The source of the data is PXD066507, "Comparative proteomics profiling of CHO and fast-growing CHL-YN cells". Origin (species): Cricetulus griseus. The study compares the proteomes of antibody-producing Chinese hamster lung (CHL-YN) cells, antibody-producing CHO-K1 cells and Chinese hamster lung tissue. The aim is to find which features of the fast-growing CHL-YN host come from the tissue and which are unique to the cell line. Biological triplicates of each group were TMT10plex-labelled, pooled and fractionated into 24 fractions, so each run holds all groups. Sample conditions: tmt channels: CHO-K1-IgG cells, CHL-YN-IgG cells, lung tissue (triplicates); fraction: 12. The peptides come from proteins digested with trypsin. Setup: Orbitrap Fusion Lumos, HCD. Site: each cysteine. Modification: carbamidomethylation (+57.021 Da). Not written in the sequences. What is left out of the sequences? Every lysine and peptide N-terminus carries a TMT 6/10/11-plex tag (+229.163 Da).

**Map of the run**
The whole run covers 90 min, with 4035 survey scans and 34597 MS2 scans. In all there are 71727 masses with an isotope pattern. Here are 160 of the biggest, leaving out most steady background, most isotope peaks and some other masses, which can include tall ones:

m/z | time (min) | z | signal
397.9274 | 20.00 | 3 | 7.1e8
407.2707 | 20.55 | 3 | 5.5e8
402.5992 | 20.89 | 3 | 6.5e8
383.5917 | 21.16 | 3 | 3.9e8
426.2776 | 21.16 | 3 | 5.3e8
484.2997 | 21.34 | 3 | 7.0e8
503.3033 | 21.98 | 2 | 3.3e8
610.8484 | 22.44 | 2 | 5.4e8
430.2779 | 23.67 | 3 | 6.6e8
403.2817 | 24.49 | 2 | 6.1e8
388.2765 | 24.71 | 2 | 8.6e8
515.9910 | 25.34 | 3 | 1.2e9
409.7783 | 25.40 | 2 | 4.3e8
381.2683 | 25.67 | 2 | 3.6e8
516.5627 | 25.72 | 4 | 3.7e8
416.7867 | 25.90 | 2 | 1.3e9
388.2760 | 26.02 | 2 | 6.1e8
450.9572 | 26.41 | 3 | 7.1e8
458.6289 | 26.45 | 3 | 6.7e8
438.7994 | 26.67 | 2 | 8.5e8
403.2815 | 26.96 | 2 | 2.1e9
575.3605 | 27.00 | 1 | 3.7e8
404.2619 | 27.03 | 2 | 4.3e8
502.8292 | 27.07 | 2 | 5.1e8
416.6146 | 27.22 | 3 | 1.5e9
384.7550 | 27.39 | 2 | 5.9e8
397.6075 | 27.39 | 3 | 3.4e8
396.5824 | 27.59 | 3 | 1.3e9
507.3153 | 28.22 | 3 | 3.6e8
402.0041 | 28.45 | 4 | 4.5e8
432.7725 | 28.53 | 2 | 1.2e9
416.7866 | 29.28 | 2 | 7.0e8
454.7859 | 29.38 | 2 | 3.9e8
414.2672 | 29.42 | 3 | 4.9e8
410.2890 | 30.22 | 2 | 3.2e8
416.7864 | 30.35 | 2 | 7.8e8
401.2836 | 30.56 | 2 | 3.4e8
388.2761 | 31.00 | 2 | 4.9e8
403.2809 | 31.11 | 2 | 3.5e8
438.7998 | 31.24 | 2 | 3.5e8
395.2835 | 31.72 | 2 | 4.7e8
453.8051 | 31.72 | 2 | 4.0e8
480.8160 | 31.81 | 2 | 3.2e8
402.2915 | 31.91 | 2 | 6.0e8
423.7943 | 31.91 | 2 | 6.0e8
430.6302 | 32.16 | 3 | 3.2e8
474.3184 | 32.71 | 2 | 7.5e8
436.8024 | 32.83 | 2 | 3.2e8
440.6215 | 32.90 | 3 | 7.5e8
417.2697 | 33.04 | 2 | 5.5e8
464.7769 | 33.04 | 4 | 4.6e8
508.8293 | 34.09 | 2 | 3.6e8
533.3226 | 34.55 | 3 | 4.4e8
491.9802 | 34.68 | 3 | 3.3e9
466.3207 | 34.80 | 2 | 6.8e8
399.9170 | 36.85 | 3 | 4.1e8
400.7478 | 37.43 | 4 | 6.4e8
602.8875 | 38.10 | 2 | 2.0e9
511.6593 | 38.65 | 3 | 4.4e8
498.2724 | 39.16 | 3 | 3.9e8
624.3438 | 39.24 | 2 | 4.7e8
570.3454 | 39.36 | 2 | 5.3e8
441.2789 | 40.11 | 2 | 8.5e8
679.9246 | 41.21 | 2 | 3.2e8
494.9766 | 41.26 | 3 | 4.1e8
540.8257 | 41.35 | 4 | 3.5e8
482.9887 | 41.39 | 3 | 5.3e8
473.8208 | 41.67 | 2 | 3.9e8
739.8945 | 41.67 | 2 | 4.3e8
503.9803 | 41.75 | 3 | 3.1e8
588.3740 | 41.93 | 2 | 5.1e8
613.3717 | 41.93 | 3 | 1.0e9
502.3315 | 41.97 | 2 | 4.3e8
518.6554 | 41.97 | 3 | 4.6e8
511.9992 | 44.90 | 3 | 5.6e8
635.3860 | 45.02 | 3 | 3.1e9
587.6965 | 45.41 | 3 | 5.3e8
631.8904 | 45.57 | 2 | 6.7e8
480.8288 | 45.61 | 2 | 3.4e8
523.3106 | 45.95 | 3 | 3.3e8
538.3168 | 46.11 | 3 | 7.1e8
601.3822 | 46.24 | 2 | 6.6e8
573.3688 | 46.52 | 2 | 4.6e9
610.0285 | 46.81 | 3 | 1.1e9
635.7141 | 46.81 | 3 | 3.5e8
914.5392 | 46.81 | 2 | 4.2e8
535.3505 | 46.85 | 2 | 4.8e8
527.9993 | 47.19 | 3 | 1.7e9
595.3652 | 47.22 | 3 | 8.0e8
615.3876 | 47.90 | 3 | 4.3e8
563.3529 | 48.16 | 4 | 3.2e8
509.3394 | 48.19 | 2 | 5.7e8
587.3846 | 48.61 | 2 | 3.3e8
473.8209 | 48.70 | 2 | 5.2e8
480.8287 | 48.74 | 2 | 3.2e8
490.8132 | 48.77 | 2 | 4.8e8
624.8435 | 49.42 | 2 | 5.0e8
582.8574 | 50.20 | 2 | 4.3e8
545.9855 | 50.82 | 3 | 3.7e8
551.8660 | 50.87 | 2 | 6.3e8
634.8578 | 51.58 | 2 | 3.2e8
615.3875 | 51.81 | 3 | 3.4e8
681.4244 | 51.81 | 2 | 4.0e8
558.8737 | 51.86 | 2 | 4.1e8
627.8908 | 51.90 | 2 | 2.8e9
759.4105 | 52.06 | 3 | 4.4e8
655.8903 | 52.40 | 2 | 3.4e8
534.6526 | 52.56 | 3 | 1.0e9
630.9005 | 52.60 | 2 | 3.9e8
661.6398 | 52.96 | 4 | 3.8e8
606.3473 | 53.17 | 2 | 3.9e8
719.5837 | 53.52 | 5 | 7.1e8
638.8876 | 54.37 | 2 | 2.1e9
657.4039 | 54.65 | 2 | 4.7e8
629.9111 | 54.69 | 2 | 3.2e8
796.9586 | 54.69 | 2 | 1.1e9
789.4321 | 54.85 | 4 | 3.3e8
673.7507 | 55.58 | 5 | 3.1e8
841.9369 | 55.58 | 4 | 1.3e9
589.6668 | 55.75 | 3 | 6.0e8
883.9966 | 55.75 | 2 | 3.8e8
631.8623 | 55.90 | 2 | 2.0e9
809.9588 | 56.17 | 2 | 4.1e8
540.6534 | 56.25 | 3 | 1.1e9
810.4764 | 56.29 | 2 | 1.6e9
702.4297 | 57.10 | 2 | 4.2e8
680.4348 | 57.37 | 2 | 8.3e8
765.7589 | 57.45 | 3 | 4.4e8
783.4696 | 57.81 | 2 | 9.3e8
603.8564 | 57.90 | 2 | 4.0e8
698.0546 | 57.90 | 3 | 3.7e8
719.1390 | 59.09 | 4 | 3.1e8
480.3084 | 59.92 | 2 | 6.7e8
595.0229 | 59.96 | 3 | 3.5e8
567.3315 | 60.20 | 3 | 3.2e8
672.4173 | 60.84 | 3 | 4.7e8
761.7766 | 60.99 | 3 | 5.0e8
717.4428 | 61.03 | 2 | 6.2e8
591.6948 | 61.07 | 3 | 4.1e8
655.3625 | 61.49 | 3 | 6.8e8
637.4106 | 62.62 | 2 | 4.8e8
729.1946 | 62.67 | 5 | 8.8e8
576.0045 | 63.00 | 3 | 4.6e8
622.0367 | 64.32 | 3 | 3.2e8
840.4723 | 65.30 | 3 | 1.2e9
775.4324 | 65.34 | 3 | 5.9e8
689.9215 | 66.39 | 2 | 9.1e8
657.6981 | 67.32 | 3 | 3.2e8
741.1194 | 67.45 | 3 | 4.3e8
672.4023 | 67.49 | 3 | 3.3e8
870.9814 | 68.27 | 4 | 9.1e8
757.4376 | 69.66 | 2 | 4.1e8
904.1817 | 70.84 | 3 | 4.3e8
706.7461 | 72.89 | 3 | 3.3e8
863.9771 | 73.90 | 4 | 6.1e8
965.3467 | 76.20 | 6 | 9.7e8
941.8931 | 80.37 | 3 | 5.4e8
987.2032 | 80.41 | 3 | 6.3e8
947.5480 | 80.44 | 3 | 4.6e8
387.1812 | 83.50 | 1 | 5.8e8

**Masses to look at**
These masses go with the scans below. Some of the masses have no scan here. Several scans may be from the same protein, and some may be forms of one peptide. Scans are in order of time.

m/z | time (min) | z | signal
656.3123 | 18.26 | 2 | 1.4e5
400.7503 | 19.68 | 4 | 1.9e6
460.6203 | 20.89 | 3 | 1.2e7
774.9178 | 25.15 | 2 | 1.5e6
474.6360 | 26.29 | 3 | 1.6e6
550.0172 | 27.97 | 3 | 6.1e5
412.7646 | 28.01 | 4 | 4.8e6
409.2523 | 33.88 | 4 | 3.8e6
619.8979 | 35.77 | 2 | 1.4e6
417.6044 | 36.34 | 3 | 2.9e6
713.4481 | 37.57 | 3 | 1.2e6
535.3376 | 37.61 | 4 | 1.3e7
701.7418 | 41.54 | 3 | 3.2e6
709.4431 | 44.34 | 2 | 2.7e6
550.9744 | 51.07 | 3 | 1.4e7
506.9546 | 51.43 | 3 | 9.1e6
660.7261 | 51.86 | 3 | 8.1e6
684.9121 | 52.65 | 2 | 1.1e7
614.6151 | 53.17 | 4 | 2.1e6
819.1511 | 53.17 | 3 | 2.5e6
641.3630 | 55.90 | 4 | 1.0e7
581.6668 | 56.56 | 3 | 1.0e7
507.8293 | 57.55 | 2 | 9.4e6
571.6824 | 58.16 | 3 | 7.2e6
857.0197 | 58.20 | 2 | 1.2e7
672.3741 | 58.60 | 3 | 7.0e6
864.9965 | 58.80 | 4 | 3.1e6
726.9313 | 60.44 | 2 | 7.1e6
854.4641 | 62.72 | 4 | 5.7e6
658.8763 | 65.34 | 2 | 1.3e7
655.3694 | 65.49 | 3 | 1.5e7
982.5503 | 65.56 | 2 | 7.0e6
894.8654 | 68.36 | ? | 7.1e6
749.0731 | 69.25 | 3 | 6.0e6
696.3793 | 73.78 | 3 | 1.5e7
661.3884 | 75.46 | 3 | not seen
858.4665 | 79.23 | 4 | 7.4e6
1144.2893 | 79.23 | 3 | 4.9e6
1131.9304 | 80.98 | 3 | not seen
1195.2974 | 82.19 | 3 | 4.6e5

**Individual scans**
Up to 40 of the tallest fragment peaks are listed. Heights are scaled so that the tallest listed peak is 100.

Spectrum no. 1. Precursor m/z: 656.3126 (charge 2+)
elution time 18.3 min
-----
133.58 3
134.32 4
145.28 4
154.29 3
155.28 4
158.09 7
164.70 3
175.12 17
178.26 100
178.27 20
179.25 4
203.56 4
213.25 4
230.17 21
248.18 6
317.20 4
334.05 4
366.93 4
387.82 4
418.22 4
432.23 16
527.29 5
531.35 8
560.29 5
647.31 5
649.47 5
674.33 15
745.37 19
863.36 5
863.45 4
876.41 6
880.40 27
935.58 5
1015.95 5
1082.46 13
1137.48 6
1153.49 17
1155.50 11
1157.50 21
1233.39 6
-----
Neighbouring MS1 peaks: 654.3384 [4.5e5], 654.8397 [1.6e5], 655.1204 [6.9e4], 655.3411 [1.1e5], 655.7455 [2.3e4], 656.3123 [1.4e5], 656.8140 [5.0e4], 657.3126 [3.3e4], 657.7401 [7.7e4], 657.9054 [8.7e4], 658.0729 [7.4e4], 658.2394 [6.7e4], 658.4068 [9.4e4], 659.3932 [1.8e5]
First choice: SDQNAMSSSR
Probability: 99%
Runners-up: none
Ions assigned:
y1-NH3 158.09
y1 175.12
whole tag 230.17
b1 317.20
b2 432.23
b3 560.29
precursor-H2O++ 647.31
b4 674.33
b5 745.37
y8-NH3 863.36
b6 876.41
y8 880.40

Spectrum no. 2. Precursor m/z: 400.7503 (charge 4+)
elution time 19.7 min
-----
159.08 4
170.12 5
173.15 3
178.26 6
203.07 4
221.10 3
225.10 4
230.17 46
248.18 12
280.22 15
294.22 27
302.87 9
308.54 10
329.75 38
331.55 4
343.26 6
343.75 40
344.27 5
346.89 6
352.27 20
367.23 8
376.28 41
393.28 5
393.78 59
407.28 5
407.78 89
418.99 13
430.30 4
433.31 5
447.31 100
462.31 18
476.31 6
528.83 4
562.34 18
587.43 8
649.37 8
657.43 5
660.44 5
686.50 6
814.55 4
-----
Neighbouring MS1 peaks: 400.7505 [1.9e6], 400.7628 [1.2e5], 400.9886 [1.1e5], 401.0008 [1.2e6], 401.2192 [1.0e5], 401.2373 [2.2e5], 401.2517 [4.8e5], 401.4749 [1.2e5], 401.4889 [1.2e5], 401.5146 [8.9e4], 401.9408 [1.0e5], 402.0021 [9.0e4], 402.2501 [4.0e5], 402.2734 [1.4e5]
First choice: KVQHSN[+0.9840]AK
Probability: 99%
Runners-up: none
Ions assigned:
int SN[+0.9840] 203.07
int HS 225.10
whole tag 230.17
b1++ 294.22
b2++ 343.75
b5+++ 346.89
y1 376.28
b3++ 407.78
y2 447.31
b4++ 476.31
y3 562.34
b1 587.43
y4 649.37
b2 686.50
b3 814.55

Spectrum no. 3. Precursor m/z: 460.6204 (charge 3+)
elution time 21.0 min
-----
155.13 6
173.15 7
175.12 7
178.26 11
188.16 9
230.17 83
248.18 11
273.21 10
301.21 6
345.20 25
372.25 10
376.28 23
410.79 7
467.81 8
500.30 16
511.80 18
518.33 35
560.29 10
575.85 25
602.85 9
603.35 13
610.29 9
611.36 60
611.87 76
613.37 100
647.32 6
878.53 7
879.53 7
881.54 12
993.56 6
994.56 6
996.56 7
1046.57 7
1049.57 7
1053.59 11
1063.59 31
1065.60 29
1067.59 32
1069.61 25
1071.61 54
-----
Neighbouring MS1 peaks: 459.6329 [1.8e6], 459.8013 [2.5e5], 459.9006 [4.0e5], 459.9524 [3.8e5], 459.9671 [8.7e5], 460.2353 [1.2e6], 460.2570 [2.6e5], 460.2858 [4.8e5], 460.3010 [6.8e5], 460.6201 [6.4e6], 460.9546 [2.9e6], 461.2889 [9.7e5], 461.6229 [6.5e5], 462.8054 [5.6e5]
First choice: DASGKSK
Probability: 35%
Runners-up: none
Ions assigned:
whole tag 230.17
b1 345.20
y1 376.28
y3++ 410.79
y6++ 518.33
b4 560.29

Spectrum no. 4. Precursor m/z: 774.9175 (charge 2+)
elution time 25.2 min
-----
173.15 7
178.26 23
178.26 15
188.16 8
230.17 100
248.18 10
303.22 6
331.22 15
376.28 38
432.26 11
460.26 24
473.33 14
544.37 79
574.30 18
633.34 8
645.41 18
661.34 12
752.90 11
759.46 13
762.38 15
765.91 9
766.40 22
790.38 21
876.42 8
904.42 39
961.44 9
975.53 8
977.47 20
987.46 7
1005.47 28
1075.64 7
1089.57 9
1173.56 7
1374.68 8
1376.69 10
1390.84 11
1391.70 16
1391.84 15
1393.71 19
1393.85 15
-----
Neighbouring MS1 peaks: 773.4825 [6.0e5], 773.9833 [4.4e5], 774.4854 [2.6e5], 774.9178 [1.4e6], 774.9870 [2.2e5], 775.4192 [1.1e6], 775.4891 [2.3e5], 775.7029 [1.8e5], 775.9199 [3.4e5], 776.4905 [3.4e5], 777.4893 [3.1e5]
First choice: TENSENTPAK
Probability: 99%
Runners-up: none
Ions assigned:
whole tag 230.17
a1 303.22
b1 331.22
y1 376.28
a2 432.26
b2 460.26
y3 544.37
b3 574.30
a4 633.34
y4 645.41
b4 661.34
y5 759.46
a5 762.38
precursor-H2O++ 765.91
precursor-NH3++ 766.40
b5 790.38
a6 876.42
b6 904.42
y7 975.53
a7 977.47
b7-H2O 987.46
b7 1005.47
y8 1089.57
b9 1173.56

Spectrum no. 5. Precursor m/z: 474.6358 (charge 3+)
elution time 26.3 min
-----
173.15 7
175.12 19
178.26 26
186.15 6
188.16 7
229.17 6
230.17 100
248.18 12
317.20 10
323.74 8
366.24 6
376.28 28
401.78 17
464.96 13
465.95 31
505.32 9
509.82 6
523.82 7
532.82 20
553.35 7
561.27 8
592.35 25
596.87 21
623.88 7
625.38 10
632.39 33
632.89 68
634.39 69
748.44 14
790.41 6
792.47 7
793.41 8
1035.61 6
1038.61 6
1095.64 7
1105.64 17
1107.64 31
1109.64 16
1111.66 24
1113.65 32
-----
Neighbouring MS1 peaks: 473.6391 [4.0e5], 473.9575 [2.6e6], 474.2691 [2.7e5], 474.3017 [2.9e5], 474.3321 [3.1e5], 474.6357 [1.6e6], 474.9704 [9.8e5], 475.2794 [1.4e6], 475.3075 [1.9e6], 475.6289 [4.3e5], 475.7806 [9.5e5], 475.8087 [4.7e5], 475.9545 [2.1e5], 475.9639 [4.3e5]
First choice: SKGVSEK
Probability: 90%
Runners-up: none
Ions assigned:
whole tag 230.17
b1 317.20
b3++ 366.24
y1 376.28
y2 505.32
b6++ 523.82
y6++ 553.35
y3 592.35
y5 748.44

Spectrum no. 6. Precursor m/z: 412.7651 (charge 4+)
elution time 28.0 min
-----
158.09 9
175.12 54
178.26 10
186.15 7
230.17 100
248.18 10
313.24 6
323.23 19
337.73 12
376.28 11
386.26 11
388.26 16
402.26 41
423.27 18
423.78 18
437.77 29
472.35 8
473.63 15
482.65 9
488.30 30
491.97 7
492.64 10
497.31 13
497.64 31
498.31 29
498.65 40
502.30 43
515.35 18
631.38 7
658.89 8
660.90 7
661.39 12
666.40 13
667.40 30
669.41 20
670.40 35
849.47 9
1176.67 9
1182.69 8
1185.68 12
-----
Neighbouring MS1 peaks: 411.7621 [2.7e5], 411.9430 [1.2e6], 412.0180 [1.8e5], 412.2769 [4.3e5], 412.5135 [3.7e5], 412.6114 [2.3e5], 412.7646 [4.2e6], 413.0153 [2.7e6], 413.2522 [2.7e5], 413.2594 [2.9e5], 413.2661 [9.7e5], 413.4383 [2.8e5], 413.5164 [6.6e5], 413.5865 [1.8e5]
First choice: SKEAEIKR
Probability: 99%
Runners-up: none
Ions assigned:
y1-NH3 158.09
y1 175.12
whole tag 230.17
y3++ 323.23
b2++ 337.73
b3++ 402.26
y5++ 423.27
y5++ 13C 423.78
b4++ 437.77
b5++ 502.30
y2-NH3 515.35

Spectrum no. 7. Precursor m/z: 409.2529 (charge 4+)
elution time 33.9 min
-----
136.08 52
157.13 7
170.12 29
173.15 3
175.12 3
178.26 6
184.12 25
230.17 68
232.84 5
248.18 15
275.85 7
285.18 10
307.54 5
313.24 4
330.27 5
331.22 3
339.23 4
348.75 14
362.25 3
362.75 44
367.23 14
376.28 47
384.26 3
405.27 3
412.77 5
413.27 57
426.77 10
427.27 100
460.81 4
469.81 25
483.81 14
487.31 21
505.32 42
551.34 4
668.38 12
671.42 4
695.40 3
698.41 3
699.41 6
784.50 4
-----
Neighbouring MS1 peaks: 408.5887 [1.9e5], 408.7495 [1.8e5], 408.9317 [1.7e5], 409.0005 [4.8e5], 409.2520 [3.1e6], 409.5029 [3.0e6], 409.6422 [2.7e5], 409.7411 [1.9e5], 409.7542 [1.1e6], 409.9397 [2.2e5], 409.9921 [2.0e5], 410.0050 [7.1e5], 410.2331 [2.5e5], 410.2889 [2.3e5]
First choice: HKELYEK
Probability: 99%
Runners-up: none
Ions assigned:
imm(Y) 136.08
b1++ 184.12
whole tag 230.17
b3+++ 285.18
a1 339.23
b2++ 362.75
b1 367.23
y1 376.28
b3++ 427.27
b4++ 483.81
y2-H2O 487.31
y2 505.32
y3 668.38

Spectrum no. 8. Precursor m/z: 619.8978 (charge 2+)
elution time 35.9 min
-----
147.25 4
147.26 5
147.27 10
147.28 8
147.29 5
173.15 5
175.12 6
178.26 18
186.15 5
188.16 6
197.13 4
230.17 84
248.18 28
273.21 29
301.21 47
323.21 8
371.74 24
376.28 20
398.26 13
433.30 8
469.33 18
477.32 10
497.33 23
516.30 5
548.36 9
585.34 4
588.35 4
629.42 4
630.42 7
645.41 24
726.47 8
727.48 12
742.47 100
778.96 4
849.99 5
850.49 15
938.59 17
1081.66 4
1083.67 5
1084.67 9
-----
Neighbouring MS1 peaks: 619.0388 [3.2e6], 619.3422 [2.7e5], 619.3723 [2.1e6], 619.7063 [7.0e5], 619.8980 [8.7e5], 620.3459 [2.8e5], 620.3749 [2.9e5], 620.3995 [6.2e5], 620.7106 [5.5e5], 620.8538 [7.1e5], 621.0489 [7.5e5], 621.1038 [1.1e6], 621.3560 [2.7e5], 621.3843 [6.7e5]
First choice: APVPPATK
Probability: 99%
Runners-up: none
Ions assigned:
int PV 197.13
whole tag 230.17
a1 273.21
b1 301.21
y4++ 323.21
y5++ 371.74
y1 376.28
b2 398.26
a3 469.33
y2 477.32
b3 497.33
y3 548.36
y4 645.41
y5 742.47
y7 938.59
Probable second peptide in the scan: AAGSIGSAQRPPVGK (3+, m/z 618.70): y2 433.30, b4 516.30, y4 629.42, y5 726.47, y8 1081.66

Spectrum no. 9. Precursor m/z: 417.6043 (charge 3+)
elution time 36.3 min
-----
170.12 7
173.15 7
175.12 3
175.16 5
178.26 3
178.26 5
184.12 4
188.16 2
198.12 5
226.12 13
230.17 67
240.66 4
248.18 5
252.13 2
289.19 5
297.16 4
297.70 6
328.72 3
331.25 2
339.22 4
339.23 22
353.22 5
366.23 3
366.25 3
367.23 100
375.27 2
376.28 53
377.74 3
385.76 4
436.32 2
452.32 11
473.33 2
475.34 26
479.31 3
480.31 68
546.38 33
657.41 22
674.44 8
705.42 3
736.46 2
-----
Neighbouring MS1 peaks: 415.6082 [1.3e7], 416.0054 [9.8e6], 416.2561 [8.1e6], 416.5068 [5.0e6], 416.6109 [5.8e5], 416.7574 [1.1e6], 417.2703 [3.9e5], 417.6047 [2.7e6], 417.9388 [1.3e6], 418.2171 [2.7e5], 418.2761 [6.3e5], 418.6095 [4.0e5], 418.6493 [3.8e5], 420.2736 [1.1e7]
First choice: HLPQAVK
Probability: 99%
Runners-up: none
Ions assigned:
b1++ 184.12
int PQ-CO 198.12
int PQ 226.12
whole tag 230.17
b2++ 240.66
b3++ 289.19
int PQA 297.16
a1 339.23
b4++ 353.22
b1 367.23
y1 376.28
y5-NH3++ 377.74
a2 452.32
y2 475.34
b2 480.31
y3 546.38
y4-NH3 657.41
y4 674.44
b4 705.42

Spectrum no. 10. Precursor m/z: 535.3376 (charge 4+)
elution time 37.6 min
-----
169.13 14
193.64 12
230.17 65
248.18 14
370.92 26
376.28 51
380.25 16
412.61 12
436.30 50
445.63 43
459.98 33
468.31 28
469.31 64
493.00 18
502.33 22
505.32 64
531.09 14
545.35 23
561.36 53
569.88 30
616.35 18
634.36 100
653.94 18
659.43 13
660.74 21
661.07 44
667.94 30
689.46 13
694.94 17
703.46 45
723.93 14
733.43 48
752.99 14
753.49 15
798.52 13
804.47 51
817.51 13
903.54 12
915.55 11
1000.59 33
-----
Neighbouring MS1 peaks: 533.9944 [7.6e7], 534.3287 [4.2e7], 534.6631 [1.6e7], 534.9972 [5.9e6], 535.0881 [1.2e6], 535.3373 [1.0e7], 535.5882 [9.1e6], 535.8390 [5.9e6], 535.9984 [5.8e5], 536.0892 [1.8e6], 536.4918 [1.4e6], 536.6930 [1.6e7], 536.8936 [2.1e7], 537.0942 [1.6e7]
First choice: RVPQAKPVAVEEK
Probability: 99%
Runners-up: none
Ions assigned:
b1++ 193.64
whole tag 230.17
y1 376.28
b6+++ 380.25
b7+++ 412.61
b8+++ 445.63
b2-NH3 468.31
b9+++ 469.31
b10+++ 502.33
y2 505.32
precursor-NH3++++ 531.09
b11+++ 545.35
b6-NH3++ 561.36
b6++ 569.88
y3-H2O 616.35
y3 634.36
b8-NH3++ 659.43
b8++ 667.94
b9-NH3++ 694.94
b9++ 703.46
y4 733.43
b10++ 752.99
b10++ 13C 753.49
y5 804.47
b11++ 817.51
y6 903.54
y7 1000.59

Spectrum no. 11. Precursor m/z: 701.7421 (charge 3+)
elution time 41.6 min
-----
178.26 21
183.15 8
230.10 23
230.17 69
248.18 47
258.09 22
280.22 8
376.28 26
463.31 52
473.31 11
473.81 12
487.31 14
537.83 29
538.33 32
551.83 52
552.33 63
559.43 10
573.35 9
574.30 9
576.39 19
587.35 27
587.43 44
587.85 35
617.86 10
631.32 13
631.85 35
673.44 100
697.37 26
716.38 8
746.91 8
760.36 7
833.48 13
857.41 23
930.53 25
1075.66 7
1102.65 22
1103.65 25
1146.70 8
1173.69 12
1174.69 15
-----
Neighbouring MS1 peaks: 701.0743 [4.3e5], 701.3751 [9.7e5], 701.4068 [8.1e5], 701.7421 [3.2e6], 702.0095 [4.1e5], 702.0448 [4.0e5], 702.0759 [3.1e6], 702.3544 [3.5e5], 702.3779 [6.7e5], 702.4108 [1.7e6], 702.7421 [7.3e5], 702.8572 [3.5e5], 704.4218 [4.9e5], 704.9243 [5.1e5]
First choice: KPTSTEAPCPLSK
Probability: 99%
Runners-up: none
Ions assigned:
int PC-CO 230.10
whole tag 230.17
int PC 258.09
y1 376.28
y2 463.31
b5++ 487.31
b6++ 551.83
b6++ 13C 552.33
a1 559.43
y3 576.39
b7++ 587.35
b1 587.43
b7++ 13C 587.85
y4 673.44
y5 833.48
y6 930.53
b6 1102.65
b6 13C 1103.65
b7 1173.69
b7 13C 1174.69

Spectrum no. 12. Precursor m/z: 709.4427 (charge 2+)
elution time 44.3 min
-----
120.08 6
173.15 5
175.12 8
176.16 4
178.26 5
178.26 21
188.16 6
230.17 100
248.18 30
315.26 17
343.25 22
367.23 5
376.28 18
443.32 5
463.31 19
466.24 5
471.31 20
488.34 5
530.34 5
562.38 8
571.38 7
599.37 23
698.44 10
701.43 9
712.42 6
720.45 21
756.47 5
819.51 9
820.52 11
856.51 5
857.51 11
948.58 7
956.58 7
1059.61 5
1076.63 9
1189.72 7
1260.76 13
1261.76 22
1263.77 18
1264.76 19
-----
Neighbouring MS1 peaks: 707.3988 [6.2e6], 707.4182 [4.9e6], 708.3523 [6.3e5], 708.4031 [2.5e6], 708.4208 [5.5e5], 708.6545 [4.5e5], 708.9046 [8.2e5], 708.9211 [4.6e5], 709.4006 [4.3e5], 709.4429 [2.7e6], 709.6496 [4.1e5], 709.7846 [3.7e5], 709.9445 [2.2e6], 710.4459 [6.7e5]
First choice: LQQVGTVSK
Probability: 99%
Runners-up: none
Ions assigned:
whole tag 230.17
a1 315.26
b1 343.25
y1 376.28
a2 443.32
y2 463.31
b2 471.31
y3 562.38
a3 571.38
b3 599.37
b4 698.44
y5 720.45
y6 819.51
b6 856.51

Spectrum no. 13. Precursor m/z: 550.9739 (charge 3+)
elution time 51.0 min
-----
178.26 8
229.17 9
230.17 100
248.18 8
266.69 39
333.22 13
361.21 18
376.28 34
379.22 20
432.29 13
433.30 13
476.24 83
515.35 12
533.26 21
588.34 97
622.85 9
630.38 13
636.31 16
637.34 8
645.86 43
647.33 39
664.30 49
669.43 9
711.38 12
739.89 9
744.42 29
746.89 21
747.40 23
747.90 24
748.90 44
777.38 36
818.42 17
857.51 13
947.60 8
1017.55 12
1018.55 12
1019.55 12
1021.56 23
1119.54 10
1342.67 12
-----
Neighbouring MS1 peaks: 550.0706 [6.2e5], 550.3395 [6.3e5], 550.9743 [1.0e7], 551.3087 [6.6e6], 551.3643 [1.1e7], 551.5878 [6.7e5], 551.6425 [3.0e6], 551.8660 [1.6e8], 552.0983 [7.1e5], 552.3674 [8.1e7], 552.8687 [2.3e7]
First choice: MN[+0.9840]GMLLNDRK
Probability: 99%
Runners-up: none
Ions assigned:
whole tag 230.17
y2++ 266.69
a1 333.22
b1 361.21
y1 376.28
b2 476.24
y2-NH3 515.35
b3 533.26
y8++ 588.34
y3-NH3 630.38
a4 636.31
y9-NH3++ 637.34
y9++ 645.86
b4 664.30
y4-NH3 744.42
b5 777.38
y5-NH3 857.51
b8 1119.54

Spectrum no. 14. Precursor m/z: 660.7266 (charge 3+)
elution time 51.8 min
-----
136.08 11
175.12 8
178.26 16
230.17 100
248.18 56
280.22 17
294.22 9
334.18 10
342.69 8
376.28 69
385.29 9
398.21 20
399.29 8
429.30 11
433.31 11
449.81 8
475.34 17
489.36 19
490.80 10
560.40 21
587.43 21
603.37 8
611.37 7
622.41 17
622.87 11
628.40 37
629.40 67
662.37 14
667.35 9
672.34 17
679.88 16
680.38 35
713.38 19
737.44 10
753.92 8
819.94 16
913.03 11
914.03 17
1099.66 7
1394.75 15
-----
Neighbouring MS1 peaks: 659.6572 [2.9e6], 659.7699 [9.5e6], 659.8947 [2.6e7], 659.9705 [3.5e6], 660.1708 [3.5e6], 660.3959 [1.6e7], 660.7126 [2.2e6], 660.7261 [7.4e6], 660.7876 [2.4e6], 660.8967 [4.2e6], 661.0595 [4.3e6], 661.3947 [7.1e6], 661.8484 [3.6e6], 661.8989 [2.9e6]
First choice: KPLTTEDDFVK
Probability: 99%
Runners-up: none
Ions assigned:
whole tag 230.17
b1++ 294.22
y1 376.28
b3++ 399.29
b4++ 449.81
y2 475.34
b1 587.43
y3 622.41
b8++ 679.88
y4 737.44

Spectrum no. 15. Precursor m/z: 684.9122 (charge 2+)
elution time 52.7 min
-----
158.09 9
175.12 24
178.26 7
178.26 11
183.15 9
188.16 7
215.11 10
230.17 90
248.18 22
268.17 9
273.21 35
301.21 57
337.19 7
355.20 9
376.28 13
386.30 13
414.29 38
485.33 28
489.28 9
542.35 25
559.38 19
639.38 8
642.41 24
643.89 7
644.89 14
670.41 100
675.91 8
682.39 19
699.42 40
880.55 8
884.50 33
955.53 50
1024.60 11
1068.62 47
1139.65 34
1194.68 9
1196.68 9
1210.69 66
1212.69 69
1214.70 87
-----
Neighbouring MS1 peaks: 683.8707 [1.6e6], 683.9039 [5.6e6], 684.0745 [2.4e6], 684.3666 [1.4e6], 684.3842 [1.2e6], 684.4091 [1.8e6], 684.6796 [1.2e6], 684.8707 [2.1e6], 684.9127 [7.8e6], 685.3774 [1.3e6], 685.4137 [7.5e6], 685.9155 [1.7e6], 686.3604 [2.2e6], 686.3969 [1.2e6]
First choice: ALAGQPLGSLGR
Probability: 99%
Runners-up: none
Ions assigned:
y1-NH3 158.09
y1 175.12
y2-NH3 215.11
whole tag 230.17
int PLG 268.17
a1 273.21
b1 301.21
int PLGS 355.20
a2 386.30
b2 414.29
b3 485.33
y5 489.28
b4 542.35
a5 642.41
b5 670.41
precursor-H2O++ 675.91
y7-NH3 682.39
y7 699.42
b7 880.55
y9 884.50
y10 955.53
b9 1024.60
y11 1068.62

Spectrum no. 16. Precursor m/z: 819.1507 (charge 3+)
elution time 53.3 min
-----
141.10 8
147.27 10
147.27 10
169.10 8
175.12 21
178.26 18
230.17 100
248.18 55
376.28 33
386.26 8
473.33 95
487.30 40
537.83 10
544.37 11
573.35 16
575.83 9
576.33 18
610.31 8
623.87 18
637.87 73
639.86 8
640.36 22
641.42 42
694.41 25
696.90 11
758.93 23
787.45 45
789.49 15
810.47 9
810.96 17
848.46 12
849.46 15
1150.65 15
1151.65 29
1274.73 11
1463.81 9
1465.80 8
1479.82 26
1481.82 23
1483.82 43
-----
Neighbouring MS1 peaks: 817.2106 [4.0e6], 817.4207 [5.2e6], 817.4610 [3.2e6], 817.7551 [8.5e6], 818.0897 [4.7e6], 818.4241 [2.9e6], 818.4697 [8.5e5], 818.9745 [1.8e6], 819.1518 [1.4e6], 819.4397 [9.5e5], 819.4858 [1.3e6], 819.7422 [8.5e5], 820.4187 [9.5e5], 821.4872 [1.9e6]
First choice: LKSEGTAELEGVAAPAPK
Probability: 99%
Runners-up: none
Ions assigned:
int AP-CO 141.10
int AP 169.10
whole tag 230.17
y1 376.28
y2 473.33
b6++ 537.83
y3 544.37
b7++ 573.35
b8++ 637.87
y4 641.42
b9++ 694.41
b10++ 758.93
b11++ 787.45
b8 1274.73
y13-NH3 1465.80
Probable second peptide in the scan: SKDVFDQLAR (2+, m/z 818.98): y1 175.12, y4 487.30, b3 789.49, y7 848.46, b6 1150.65

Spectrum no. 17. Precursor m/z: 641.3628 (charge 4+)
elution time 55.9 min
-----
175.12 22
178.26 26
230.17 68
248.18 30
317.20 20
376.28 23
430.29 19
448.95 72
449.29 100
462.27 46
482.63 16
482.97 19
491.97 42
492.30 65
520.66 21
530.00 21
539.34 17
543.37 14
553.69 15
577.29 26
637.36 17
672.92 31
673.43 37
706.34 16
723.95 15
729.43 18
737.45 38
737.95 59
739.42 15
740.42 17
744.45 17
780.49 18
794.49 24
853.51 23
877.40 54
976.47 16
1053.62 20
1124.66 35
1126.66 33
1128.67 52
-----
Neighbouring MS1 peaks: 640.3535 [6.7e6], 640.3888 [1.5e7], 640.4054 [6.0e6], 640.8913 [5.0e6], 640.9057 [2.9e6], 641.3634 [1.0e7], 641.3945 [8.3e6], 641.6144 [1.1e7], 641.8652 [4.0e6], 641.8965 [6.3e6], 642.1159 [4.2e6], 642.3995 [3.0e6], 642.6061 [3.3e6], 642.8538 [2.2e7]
First choice: YRPIKLDEIVGNEDTVSR
Probability: 90%
Runners-up: none
Ions assigned:
y1 175.12
whole tag 230.17
b7+++ 448.95
b7+++ 13C 449.29
y4 462.27
b8+++ 491.97
b8+++ 13C 492.30
y5 577.29
b7++ 672.92
b7++ 13C 673.43
y6 706.34
b8++ 737.45
b8++ 13C 737.95
y8 877.40
y9 976.47

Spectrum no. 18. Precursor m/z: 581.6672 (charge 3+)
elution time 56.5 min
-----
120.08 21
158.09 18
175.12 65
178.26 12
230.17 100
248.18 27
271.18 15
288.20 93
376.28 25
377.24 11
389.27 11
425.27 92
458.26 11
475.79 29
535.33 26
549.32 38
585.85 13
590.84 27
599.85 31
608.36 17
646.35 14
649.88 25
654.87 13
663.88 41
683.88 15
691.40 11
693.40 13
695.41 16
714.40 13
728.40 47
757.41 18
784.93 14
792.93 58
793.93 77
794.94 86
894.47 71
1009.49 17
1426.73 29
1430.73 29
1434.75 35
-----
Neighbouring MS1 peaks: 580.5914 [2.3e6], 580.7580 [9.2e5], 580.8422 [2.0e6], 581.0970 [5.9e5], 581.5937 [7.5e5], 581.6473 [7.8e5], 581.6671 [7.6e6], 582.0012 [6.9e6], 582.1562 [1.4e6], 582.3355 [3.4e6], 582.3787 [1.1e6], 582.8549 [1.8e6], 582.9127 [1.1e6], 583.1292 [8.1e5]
First choice: FKDTFTQELR
Probability: 99%
Runners-up: none
Ions assigned:
imm(F) 120.08
y1-NH3 158.09
y1 175.12
whole tag 230.17
y2-NH3 271.18
y2 288.20
b1 377.24
b3++ 425.27
b4++ 475.79
b5++ 549.32
b6-H2O++ 590.84
b6++ 599.85
y5 646.35
b7-H2O++ 654.87
b7++ 663.88
y9++ 683.88
b8++ 728.40
y7 894.47
y8 1009.49

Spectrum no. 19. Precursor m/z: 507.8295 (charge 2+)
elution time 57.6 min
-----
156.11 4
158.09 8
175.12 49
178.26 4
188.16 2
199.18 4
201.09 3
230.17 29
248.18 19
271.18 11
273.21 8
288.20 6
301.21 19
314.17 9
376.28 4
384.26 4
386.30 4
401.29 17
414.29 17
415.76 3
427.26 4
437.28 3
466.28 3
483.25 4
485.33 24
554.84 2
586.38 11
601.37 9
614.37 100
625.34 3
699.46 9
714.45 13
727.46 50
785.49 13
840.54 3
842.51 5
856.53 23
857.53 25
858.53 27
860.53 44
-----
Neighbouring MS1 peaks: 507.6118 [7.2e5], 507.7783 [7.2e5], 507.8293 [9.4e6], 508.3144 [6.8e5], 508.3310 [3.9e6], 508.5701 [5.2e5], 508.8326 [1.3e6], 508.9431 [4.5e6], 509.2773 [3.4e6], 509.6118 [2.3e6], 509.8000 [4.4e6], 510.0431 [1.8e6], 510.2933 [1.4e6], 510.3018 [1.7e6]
First choice: AIAELIR
Probability: 90%
Runners-up: ALAELLR (5%)
The sequence fits with Ile and with Leu.
Ions assigned for the first candidate:
y1-NH3 158.09
y1 175.12
int AE 201.09
whole tag 230.17
y2-NH3 271.18
a1 273.21
y2 288.20
b1 301.21
int IAE 314.17
y3-NH3 384.26
a2 386.30
y3 401.29
b2 414.29
int IAEL 427.26
b3 485.33
a4 586.38
y5 601.37
b4 614.37
a5 699.46
y6 714.45
b5 727.46
b6 840.54

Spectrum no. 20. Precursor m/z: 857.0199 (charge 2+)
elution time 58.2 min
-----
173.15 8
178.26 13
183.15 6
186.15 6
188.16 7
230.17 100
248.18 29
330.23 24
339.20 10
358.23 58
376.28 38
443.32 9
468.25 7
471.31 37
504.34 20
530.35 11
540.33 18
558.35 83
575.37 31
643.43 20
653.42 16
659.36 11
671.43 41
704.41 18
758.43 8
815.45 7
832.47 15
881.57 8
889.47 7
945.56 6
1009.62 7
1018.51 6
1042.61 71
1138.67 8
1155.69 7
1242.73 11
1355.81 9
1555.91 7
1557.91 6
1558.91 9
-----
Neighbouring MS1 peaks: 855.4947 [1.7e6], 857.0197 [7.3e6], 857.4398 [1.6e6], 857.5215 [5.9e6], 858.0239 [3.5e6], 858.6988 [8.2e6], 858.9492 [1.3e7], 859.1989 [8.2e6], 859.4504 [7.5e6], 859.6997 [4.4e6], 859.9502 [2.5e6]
First choice: QLSLPLQEAQK
Probability: 99%
Runners-up: none
Ions assigned:
whole tag 230.17
a1 330.23
int PLQ 339.20
b1 358.23
y1 376.28
a2 443.32
int PLQE 468.25
b2 471.31
y2 504.34
a3 530.35
b3-H2O 540.33
b3 558.35
y3 575.37
a4 643.43
b4-H2O 653.42
b4 671.43
y4 704.41
y5-NH3 815.45
y5 832.47
b6 881.57
y6 945.56
b7 1009.62
y7 1042.61
b8 1138.67
y8 1155.69
y9 1242.73
y10 1355.81

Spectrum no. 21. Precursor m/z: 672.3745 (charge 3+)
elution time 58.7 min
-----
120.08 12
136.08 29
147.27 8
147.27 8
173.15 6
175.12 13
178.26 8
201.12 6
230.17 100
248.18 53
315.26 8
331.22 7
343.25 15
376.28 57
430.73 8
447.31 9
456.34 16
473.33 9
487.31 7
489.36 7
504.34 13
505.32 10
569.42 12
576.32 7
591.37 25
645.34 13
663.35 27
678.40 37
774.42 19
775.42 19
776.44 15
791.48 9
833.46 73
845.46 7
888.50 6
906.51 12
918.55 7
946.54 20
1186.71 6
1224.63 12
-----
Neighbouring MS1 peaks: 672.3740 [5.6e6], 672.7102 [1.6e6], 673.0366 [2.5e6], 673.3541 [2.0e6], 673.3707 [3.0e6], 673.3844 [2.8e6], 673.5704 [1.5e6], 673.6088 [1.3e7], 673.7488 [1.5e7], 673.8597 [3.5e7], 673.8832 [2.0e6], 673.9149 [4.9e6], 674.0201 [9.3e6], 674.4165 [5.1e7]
First choice: TASSSLGLYDLSSQK
Probability: 99%
Runners-up: none
Ions assigned:
imm(Y) 136.08
int SL 201.12
whole tag 230.17
b1 331.22
y1 376.28
y2-NH3 487.31
y2 504.34
b4 576.32
y3 591.37
b5-H2O 645.34
b5 663.35
y4 678.40
b6 776.44
y5 791.48
b7 833.46
y6-H2O 888.50
y6 906.51
a8 918.55
b8 946.54
b10 1224.63

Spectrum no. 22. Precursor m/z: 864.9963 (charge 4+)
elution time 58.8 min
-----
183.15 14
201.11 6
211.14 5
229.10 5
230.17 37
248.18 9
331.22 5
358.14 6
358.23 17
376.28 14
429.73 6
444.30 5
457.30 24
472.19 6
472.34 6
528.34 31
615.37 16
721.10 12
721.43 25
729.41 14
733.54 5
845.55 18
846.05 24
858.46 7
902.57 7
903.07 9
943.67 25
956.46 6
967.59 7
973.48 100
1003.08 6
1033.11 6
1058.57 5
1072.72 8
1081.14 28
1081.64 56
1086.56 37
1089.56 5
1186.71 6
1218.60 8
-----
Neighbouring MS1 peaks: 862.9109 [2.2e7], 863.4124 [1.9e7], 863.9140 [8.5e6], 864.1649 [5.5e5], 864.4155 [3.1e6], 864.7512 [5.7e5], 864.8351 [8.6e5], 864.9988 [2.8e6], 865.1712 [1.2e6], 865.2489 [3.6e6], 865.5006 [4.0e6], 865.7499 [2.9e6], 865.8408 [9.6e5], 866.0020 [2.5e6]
First choice: QVASNEDLPIPMENPYKEPLKK
Probability: 99%
Runners-up: none
Ions assigned:
int LP-CO 183.15
int PM-CO 201.11
int LP 211.14
int PM 229.10
whole tag 230.17
int PME 358.14
b1 358.23
y1 376.28
b2 457.30
int PMEN 472.19
y4++ 472.34
b3 528.34
b4 615.37
y12+++ 721.10
y12+++ 13C 721.43
b5 729.41
y2 733.54
y8++ 845.55
y8++ 13C 846.05
b6 858.46
y9++ 902.57
y9++ 13C 903.07
y4 943.67
b7-NH3 956.46
b7 973.48
a8 1058.57
y5 1072.72
y12++ 1081.14
y12++ 13C 1081.64
b8 1086.56

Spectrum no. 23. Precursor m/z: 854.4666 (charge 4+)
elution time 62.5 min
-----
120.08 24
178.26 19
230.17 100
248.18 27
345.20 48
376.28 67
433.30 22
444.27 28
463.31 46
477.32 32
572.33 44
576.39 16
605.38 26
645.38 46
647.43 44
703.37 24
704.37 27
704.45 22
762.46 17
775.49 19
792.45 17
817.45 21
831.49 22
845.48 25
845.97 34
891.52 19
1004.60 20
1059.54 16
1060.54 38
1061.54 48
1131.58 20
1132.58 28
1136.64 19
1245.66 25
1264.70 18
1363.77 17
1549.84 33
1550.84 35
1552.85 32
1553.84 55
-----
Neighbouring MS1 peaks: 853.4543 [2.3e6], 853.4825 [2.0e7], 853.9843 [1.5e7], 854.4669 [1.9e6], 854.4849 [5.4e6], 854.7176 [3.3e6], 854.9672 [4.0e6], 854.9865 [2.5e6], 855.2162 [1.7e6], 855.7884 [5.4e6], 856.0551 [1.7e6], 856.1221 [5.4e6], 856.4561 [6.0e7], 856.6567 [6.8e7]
First choice: TSVQFQSFSPTVVHPGDLQNQLAVQTK
Probability: 90%
Runners-up: none
Ions assigned:
imm(F) 120.08
whole tag 230.17
y1 376.28
y2 477.32
y3 605.38
b4 645.38
y4 704.45
y5 775.49
b5 792.45
Probable second peptide in the scan: DVQMLQDAISK (2+, m/z 853.48): b2 444.27, y2 463.31, b3 572.33, y3 576.39, y4 647.43, b4 703.37, y5 762.46, b7 1059.54

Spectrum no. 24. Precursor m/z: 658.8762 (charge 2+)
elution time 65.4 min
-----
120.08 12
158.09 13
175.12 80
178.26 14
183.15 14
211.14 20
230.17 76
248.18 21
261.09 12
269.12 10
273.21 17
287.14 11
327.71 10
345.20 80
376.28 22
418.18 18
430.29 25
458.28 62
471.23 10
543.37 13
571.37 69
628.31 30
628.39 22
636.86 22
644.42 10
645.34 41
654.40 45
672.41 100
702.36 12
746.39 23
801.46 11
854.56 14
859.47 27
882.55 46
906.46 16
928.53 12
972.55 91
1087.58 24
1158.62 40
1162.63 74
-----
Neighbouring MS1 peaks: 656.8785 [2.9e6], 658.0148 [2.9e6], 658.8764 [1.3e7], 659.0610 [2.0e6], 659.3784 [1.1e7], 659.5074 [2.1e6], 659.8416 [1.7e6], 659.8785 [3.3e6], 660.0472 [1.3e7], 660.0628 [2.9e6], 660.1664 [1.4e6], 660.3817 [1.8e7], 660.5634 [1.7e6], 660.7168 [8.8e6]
First choice: DLLTPLMER
Probability: 99%
Runners-up: none
Ions assigned:
y1-NH3 158.09
y1 175.12
int PL-CO 183.15
int PL 211.14
whole tag 230.17
int ME 261.09
y2-NH3 287.14
b1 345.20
y3-NH3 418.18
a2 430.29
b2 458.28
int PLME 471.23
a3 543.37
b3 571.37
y5-NH3 628.31
a4 644.42
y5 645.34
b4-H2O 654.40
b4 672.41
y6 746.39
a6 854.56
y7 859.47
b6 882.55
y8 972.55

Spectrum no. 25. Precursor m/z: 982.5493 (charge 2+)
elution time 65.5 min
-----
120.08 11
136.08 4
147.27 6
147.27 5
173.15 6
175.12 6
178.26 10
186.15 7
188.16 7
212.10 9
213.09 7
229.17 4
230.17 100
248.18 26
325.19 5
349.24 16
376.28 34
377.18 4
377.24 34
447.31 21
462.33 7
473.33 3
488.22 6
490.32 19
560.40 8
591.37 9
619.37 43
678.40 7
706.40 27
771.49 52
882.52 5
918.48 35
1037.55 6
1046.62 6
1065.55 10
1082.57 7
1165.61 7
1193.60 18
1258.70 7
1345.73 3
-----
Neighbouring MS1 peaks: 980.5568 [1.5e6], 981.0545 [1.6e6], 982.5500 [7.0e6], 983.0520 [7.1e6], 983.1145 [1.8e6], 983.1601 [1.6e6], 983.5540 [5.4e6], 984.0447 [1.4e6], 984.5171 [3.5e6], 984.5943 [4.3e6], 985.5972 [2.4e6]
First choice: FLESPDFQPNIAK
Probability: 99%
Runners-up: none
Ions assigned:
imm(F) 120.08
int PN 212.10
int PD 213.09
whole tag 230.17
int PNI 325.19
a1 349.24
y1 376.28
b1 377.24
y2 447.31
a2 462.33
int PDFQ 488.22
b2 490.32
y3 560.40
a3 591.37
b3 619.37
a4 678.40
b4 706.40
y5 771.49
y6-NH3 882.52
b6 918.48
a7 1037.55
y7 1046.62
b7 1065.55
a8 1165.61
b8 1193.60
y9 1258.70
y10 1345.73

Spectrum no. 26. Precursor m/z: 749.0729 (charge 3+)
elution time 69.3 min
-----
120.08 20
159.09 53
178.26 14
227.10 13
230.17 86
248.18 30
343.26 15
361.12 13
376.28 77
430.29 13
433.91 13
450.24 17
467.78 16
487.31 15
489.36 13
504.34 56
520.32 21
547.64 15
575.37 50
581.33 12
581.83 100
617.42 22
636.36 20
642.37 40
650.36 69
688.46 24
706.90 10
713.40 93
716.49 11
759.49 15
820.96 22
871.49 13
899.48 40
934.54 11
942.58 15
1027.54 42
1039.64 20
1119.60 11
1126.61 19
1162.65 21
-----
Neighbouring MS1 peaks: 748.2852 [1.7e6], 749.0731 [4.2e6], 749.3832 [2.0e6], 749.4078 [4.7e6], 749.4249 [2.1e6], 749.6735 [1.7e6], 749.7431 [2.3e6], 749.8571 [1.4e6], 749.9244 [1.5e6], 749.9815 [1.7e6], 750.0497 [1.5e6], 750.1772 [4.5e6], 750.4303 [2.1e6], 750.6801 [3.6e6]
First choice: ISPDAWQVCAEALAQK
Probability: 99%
Runners-up: none
Ions assigned:
imm(W) 159.09
whole tag 230.17
b1 343.26
int CAE 361.12
y1 376.28
b2 430.29
y2-NH3 487.31
y2 504.34
y3 575.37
b4 642.37
y4 688.46
b5 713.40
y5 759.49
a6 871.49
b6 899.48
b7 1027.54
y8 1119.60
b8 1126.61
Probable second peptide in the scan: KTMDIDHILDWQPPEVIQK (4+, m/z 749.17): y3 617.42, y4 716.49, b4 934.54, y6 942.58, y7 1039.64, b6 1162.65

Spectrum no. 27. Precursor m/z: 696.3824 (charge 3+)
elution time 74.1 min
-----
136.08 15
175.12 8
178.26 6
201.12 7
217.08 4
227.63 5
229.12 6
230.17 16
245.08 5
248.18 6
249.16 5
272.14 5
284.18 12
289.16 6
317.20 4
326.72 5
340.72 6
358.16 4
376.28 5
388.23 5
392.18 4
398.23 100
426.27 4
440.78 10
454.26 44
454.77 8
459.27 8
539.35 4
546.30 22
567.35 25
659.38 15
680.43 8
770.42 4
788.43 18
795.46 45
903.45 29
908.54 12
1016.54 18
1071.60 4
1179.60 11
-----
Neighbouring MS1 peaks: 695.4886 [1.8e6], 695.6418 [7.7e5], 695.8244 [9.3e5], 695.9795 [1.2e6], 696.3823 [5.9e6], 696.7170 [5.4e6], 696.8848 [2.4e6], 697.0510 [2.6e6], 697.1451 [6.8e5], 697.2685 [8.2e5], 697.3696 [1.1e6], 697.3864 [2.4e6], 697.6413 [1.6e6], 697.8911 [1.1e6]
First choice: SHLIDIYLDELSAVGGR
Probability: 99%
Runners-up: none
Ions assigned:
imm(Y) 136.08
y1 175.12
int LS 201.12
int DE-CO 217.08
b2++ 227.63
int ID 229.12
whole tag 230.17
int DE 245.08
y3-NH3 272.14
b3++ 284.18
y3 289.16
b1 317.20
b4++ 340.72
int LDE 358.16
y4 388.23
int DIY 392.18
b5++ 398.23
a2 426.27
b2 454.26
b6++ 454.77
y5 459.27
a3 539.35
y6 546.30
b3 567.35
y7 659.38
b4 680.43
y8-H2O 770.42
y8 788.43
b5 795.46
y9 903.45
b6 908.54
y10 1016.54
b7 1071.60
y11 1179.60

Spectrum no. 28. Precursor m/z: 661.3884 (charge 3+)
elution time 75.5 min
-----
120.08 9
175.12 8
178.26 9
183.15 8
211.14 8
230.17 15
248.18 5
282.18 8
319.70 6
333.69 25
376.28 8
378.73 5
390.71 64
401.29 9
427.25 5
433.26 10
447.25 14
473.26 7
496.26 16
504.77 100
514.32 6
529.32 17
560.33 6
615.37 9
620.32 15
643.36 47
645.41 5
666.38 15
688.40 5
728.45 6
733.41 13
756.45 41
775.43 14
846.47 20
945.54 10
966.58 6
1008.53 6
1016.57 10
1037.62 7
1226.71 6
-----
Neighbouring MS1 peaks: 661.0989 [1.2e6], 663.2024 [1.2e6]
First choice: LGNELPLAVASTADLIR
Probability: 99%
Runners-up: none
Ions assigned:
y1 175.12
whole tag 230.17
int PLA 282.18
y3 401.29
b3 514.32
a4 615.37
b4 643.36
y6 688.40
a5 728.45
b5 756.45
y7 775.43
y8 846.47
y9 945.54
b7 966.58
y10 1016.57
b8 1037.62
y12 1226.71

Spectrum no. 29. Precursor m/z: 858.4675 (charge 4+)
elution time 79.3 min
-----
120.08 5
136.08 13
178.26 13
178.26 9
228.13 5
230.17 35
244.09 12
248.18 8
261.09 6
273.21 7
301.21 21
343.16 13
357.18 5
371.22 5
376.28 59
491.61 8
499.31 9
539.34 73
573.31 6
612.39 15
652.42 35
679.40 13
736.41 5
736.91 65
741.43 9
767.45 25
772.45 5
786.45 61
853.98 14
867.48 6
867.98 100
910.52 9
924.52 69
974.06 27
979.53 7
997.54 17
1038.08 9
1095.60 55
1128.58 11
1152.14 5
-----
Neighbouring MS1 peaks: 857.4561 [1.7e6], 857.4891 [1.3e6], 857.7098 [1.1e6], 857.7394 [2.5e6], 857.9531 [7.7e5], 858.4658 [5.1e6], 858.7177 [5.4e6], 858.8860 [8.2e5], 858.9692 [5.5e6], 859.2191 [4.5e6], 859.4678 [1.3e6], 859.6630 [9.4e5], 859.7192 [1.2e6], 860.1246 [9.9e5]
First choice: APTIEQMKDVYIVQDLMETDLYK
Probability: 99%
Runners-up: none
Ions assigned:
imm(Y) 136.08
int VQ 228.13
whole tag 230.17
int QD 244.09
int ME 261.09
a1 273.21
b1 301.21
int VQD 343.16
int QDL 357.18
y1 376.28
b3 499.31
y2 539.34
b4 612.39
y3 652.42
b8++ 679.40
b9++ 736.91
b5 741.43
y4 767.45
b10++ 786.45
b11++ 867.98
b12++ 924.52
b13++ 974.06
y6-H2O 979.53
y6 997.54
b14++ 1038.08
b15++ 1095.60
y7 1128.58
b16++ 1152.14

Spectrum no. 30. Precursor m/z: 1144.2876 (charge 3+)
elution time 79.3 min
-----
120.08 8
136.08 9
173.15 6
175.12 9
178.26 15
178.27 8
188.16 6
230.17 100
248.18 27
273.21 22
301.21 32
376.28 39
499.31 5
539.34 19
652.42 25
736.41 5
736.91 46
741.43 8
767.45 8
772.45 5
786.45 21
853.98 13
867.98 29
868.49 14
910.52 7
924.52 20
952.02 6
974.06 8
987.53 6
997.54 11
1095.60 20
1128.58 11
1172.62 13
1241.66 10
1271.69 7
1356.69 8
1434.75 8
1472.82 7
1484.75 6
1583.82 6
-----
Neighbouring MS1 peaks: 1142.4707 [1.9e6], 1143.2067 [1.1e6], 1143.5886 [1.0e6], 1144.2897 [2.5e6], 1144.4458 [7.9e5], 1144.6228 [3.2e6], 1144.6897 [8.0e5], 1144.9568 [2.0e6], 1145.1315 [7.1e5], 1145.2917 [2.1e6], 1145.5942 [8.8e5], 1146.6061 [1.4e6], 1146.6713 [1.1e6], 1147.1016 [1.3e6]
The same neutral mass as scan 29, in a different charge state and at about the same time. Recurring here: that scan's b13++, b15++, y1, y2, y3, y4, y6 and y7.
First choice: APTIEQMKDVYIVQDLMETDLYK
Probability: 99%
Runners-up: none
Ions assigned:
imm(Y) 136.08
whole tag 230.17
a1 273.21
b1 301.21
y1 376.28
b3 499.31
y2 539.34
y3 652.42
b9++ 736.91
b5 741.43
y4 767.45
b10++ 786.45
b11++ 867.98
y5 868.49
b12++ 924.52
b13++ 974.06
y6 997.54
b15++ 1095.60
y7 1128.58
y8 1241.66
y9 1356.69
b9 1472.82
y10 1484.75
y11 1583.82

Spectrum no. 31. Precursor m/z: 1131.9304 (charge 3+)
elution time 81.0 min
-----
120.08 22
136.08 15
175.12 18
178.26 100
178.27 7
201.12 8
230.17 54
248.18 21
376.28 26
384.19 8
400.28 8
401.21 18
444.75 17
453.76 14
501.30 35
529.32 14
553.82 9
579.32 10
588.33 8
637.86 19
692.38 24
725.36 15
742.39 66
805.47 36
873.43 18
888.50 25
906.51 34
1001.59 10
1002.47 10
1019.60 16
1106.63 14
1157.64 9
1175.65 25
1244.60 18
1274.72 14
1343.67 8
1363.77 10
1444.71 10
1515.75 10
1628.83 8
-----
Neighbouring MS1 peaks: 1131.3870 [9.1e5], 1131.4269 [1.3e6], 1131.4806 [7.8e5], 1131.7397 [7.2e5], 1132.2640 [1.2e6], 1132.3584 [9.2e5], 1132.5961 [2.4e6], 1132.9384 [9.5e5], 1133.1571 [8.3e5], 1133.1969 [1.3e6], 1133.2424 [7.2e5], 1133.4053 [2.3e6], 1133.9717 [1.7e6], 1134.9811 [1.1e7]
First choice: AVEYLTLSSVASTDVLATVLEEMPPFPER
Probability: 99%
Runners-up: none
Ions assigned:
imm(F) 120.08
imm(Y) 136.08
y1 175.12
int LS 201.12
whole tag 230.17
y3-NH3 384.19
b2 400.28
y3 401.21
b3 529.32
b4 692.38
y6-NH3 725.36
y6 742.39
b5 805.47
y7 873.43
b6-H2O 888.50
b6 906.51
b7-H2O 1001.59
y8 1002.47
b7 1019.60
b8 1106.63
b9-H2O 1175.65
y10 1244.60
b10-H2O 1274.72
y11 1343.67
b11 1363.77
y12 1444.71
y13 1515.75
y14 1628.83

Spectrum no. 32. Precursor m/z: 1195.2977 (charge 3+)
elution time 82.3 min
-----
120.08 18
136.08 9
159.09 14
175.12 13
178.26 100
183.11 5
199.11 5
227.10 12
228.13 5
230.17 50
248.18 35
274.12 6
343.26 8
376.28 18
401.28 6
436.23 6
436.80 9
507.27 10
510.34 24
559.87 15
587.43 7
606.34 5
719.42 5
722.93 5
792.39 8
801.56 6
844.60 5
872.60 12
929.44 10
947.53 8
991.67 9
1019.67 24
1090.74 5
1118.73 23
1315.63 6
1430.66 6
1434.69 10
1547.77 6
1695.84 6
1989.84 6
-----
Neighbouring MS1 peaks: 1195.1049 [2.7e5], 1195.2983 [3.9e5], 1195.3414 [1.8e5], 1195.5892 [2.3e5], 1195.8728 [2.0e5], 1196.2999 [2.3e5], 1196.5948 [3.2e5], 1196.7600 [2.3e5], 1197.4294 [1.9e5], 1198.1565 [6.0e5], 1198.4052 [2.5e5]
First choice: no confident match
Several fragments fit a peptide of similar m/z: KITAFVPNDGCLNFIEENDEVLVAGFGR (3+, m/z 1194.96): y1 175.12, y4 436.23, y5 507.27, y6 606.34, y7 719.42, b3 801.56, b4 872.60, y9 947.53, b5 1019.67, b6 1118.73, y13 1434.69, y14 1547.77

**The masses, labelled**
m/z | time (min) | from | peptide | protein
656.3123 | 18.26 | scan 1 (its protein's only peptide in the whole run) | SDQNAMSSSR | Rfx7 (rests on one peptide)
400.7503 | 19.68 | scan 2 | KVQHSN[+0.9840]AK | Ap2a1
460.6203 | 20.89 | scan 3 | DASGKSK (only a guess) | a variant or close relative of Pabpc1, if the peptide is right
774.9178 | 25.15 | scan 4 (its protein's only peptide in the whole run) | TENSENTPAK | Thyn1 (rests on one peptide)
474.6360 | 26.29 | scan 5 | SKGVSEK | Vps45
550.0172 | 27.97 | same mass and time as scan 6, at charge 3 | SKEAEIKR | Ap2a1
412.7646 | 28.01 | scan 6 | SKEAEIKR | Ap2a1
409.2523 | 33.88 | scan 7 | HKELYEK | LAS1-like (S. cerevisiae) (A0A8C2N2S0)
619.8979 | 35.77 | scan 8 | APVPPATK | Inppl1
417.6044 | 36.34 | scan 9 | HLPQAVK | LAS1-like (S. cerevisiae) (A0A8C2N2S0)
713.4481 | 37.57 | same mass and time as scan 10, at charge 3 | RVPQAKPVAVEEK | Ccdc12
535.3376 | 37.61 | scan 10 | RVPQAKPVAVEEK | Ccdc12
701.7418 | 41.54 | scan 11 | KPTSTEAPCPLSK | Inppl1
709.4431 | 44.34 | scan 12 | LQQVGTVSK | Mtarc2
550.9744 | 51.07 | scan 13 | MN[+0.9840]GMLLNDRK | Pabpc1
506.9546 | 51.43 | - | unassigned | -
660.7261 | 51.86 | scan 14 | KPLTTEDDFVK | Rrp1b
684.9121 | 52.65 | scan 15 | ALAGQPLGSLGR | Ncbp2as2
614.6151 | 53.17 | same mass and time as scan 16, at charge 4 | LKSEGTAELEGVAAPAPK | Inppl1
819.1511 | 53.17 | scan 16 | LKSEGTAELEGVAAPAPK | Inppl1
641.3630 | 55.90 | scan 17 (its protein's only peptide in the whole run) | YRPIKLDEIVGNEDTVSR | Rfc2 (rests on one peptide)
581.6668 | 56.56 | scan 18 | FKDTFTQELR | Ncbp2as2
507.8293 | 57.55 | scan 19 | AIAELIR | Ccdc12
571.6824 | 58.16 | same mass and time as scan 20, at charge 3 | QLSLPLQEAQK | Ap2a1
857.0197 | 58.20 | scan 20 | QLSLPLQEAQK | Ap2a1
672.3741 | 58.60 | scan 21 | TASSSLGLYDLSSQK | Rrp1b
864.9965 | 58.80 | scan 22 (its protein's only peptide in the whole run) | QVASNEDLPIPMENPYKEPLKK | Mrps18c (rests on one peptide)
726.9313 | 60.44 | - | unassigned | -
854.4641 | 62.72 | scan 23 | TSVQFQSFSPTVVHPGDLQNQLAVQTK | Ap2a1
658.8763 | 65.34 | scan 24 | DLLTPLMER | Xpot
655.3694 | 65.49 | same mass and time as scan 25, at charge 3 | FLESPDFQPNIAK | Ppp2r5d
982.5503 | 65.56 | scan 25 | FLESPDFQPNIAK | Ppp2r5d
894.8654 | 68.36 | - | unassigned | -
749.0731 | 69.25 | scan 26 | ISPDAWQVCAEALAQK | Xpot
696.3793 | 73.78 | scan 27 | SHLIDIYLDELSAVGGR | Rrp1b
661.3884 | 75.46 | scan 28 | LGNELPLAVASTADLIR | LAS1-like (S. cerevisiae) (A0A8C2N2S0)
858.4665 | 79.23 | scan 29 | APTIEQMKDVYIVQDLMETDLYK | Mapk1
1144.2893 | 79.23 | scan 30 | APTIEQMKDVYIVQDLMETDLYK | Mapk1
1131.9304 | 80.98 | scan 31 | AVEYLTLSSVASTDVLATVLEEMPPFPER | Ap2a1
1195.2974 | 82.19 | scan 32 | unassigned | -

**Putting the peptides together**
- Scans 2, 6, 20, 23 and 31: 5 peptides of AP-2 complex subunit alpha (Ap2a1, A0A8C2QD33). These scans cover residues 25-32, 299-306, 580-608, 784-810 and 881-891 of its 977 residues.
- Scans 7, 9 and 28: 3 peptides of LAS1-like (S. cerevisiae) (A0A8C2N2S0). These scans cover residues 65-81, 246-252 and 273-279 of its 753 residues.
- Scans 8, 11 and 16: 3 peptides of Phosphatidylinositol 3,4,5-trisphosphate 5-phosphatase 2 (Inppl1, A0A061IIA1). These scans cover residues 915-927, 958-975 and 1004-1011 of its 1253 residues.
- Scans 10 and 19: 2 peptides of Coiled-coil domain containing 12 (Ccdc12, G3HKS3). These scans cover residues 73-85 and 134-140 of its 166 residues.
- Scans 14, 21 and 27: 3 peptides of Ribosomal RNA processing protein 1 homolog B isoform X2 (Rrp1b, A0A8C2LUX2). These scans cover residues 166-182, 566-580 and 621-631 of its 745 residues.
- Scans 15 and 18: 2 peptides of Ncbp2 antisense 2 (head to head) (Ncbp2as2, A0A061I745). These scans cover residues 53-64 and 69-78 of its 99 residues.
- Scans 24 and 26: 2 peptides of Exportin-T (Xpot, G3H9J8). These scans cover residues 30-45 and 619-627 of its 962 residues.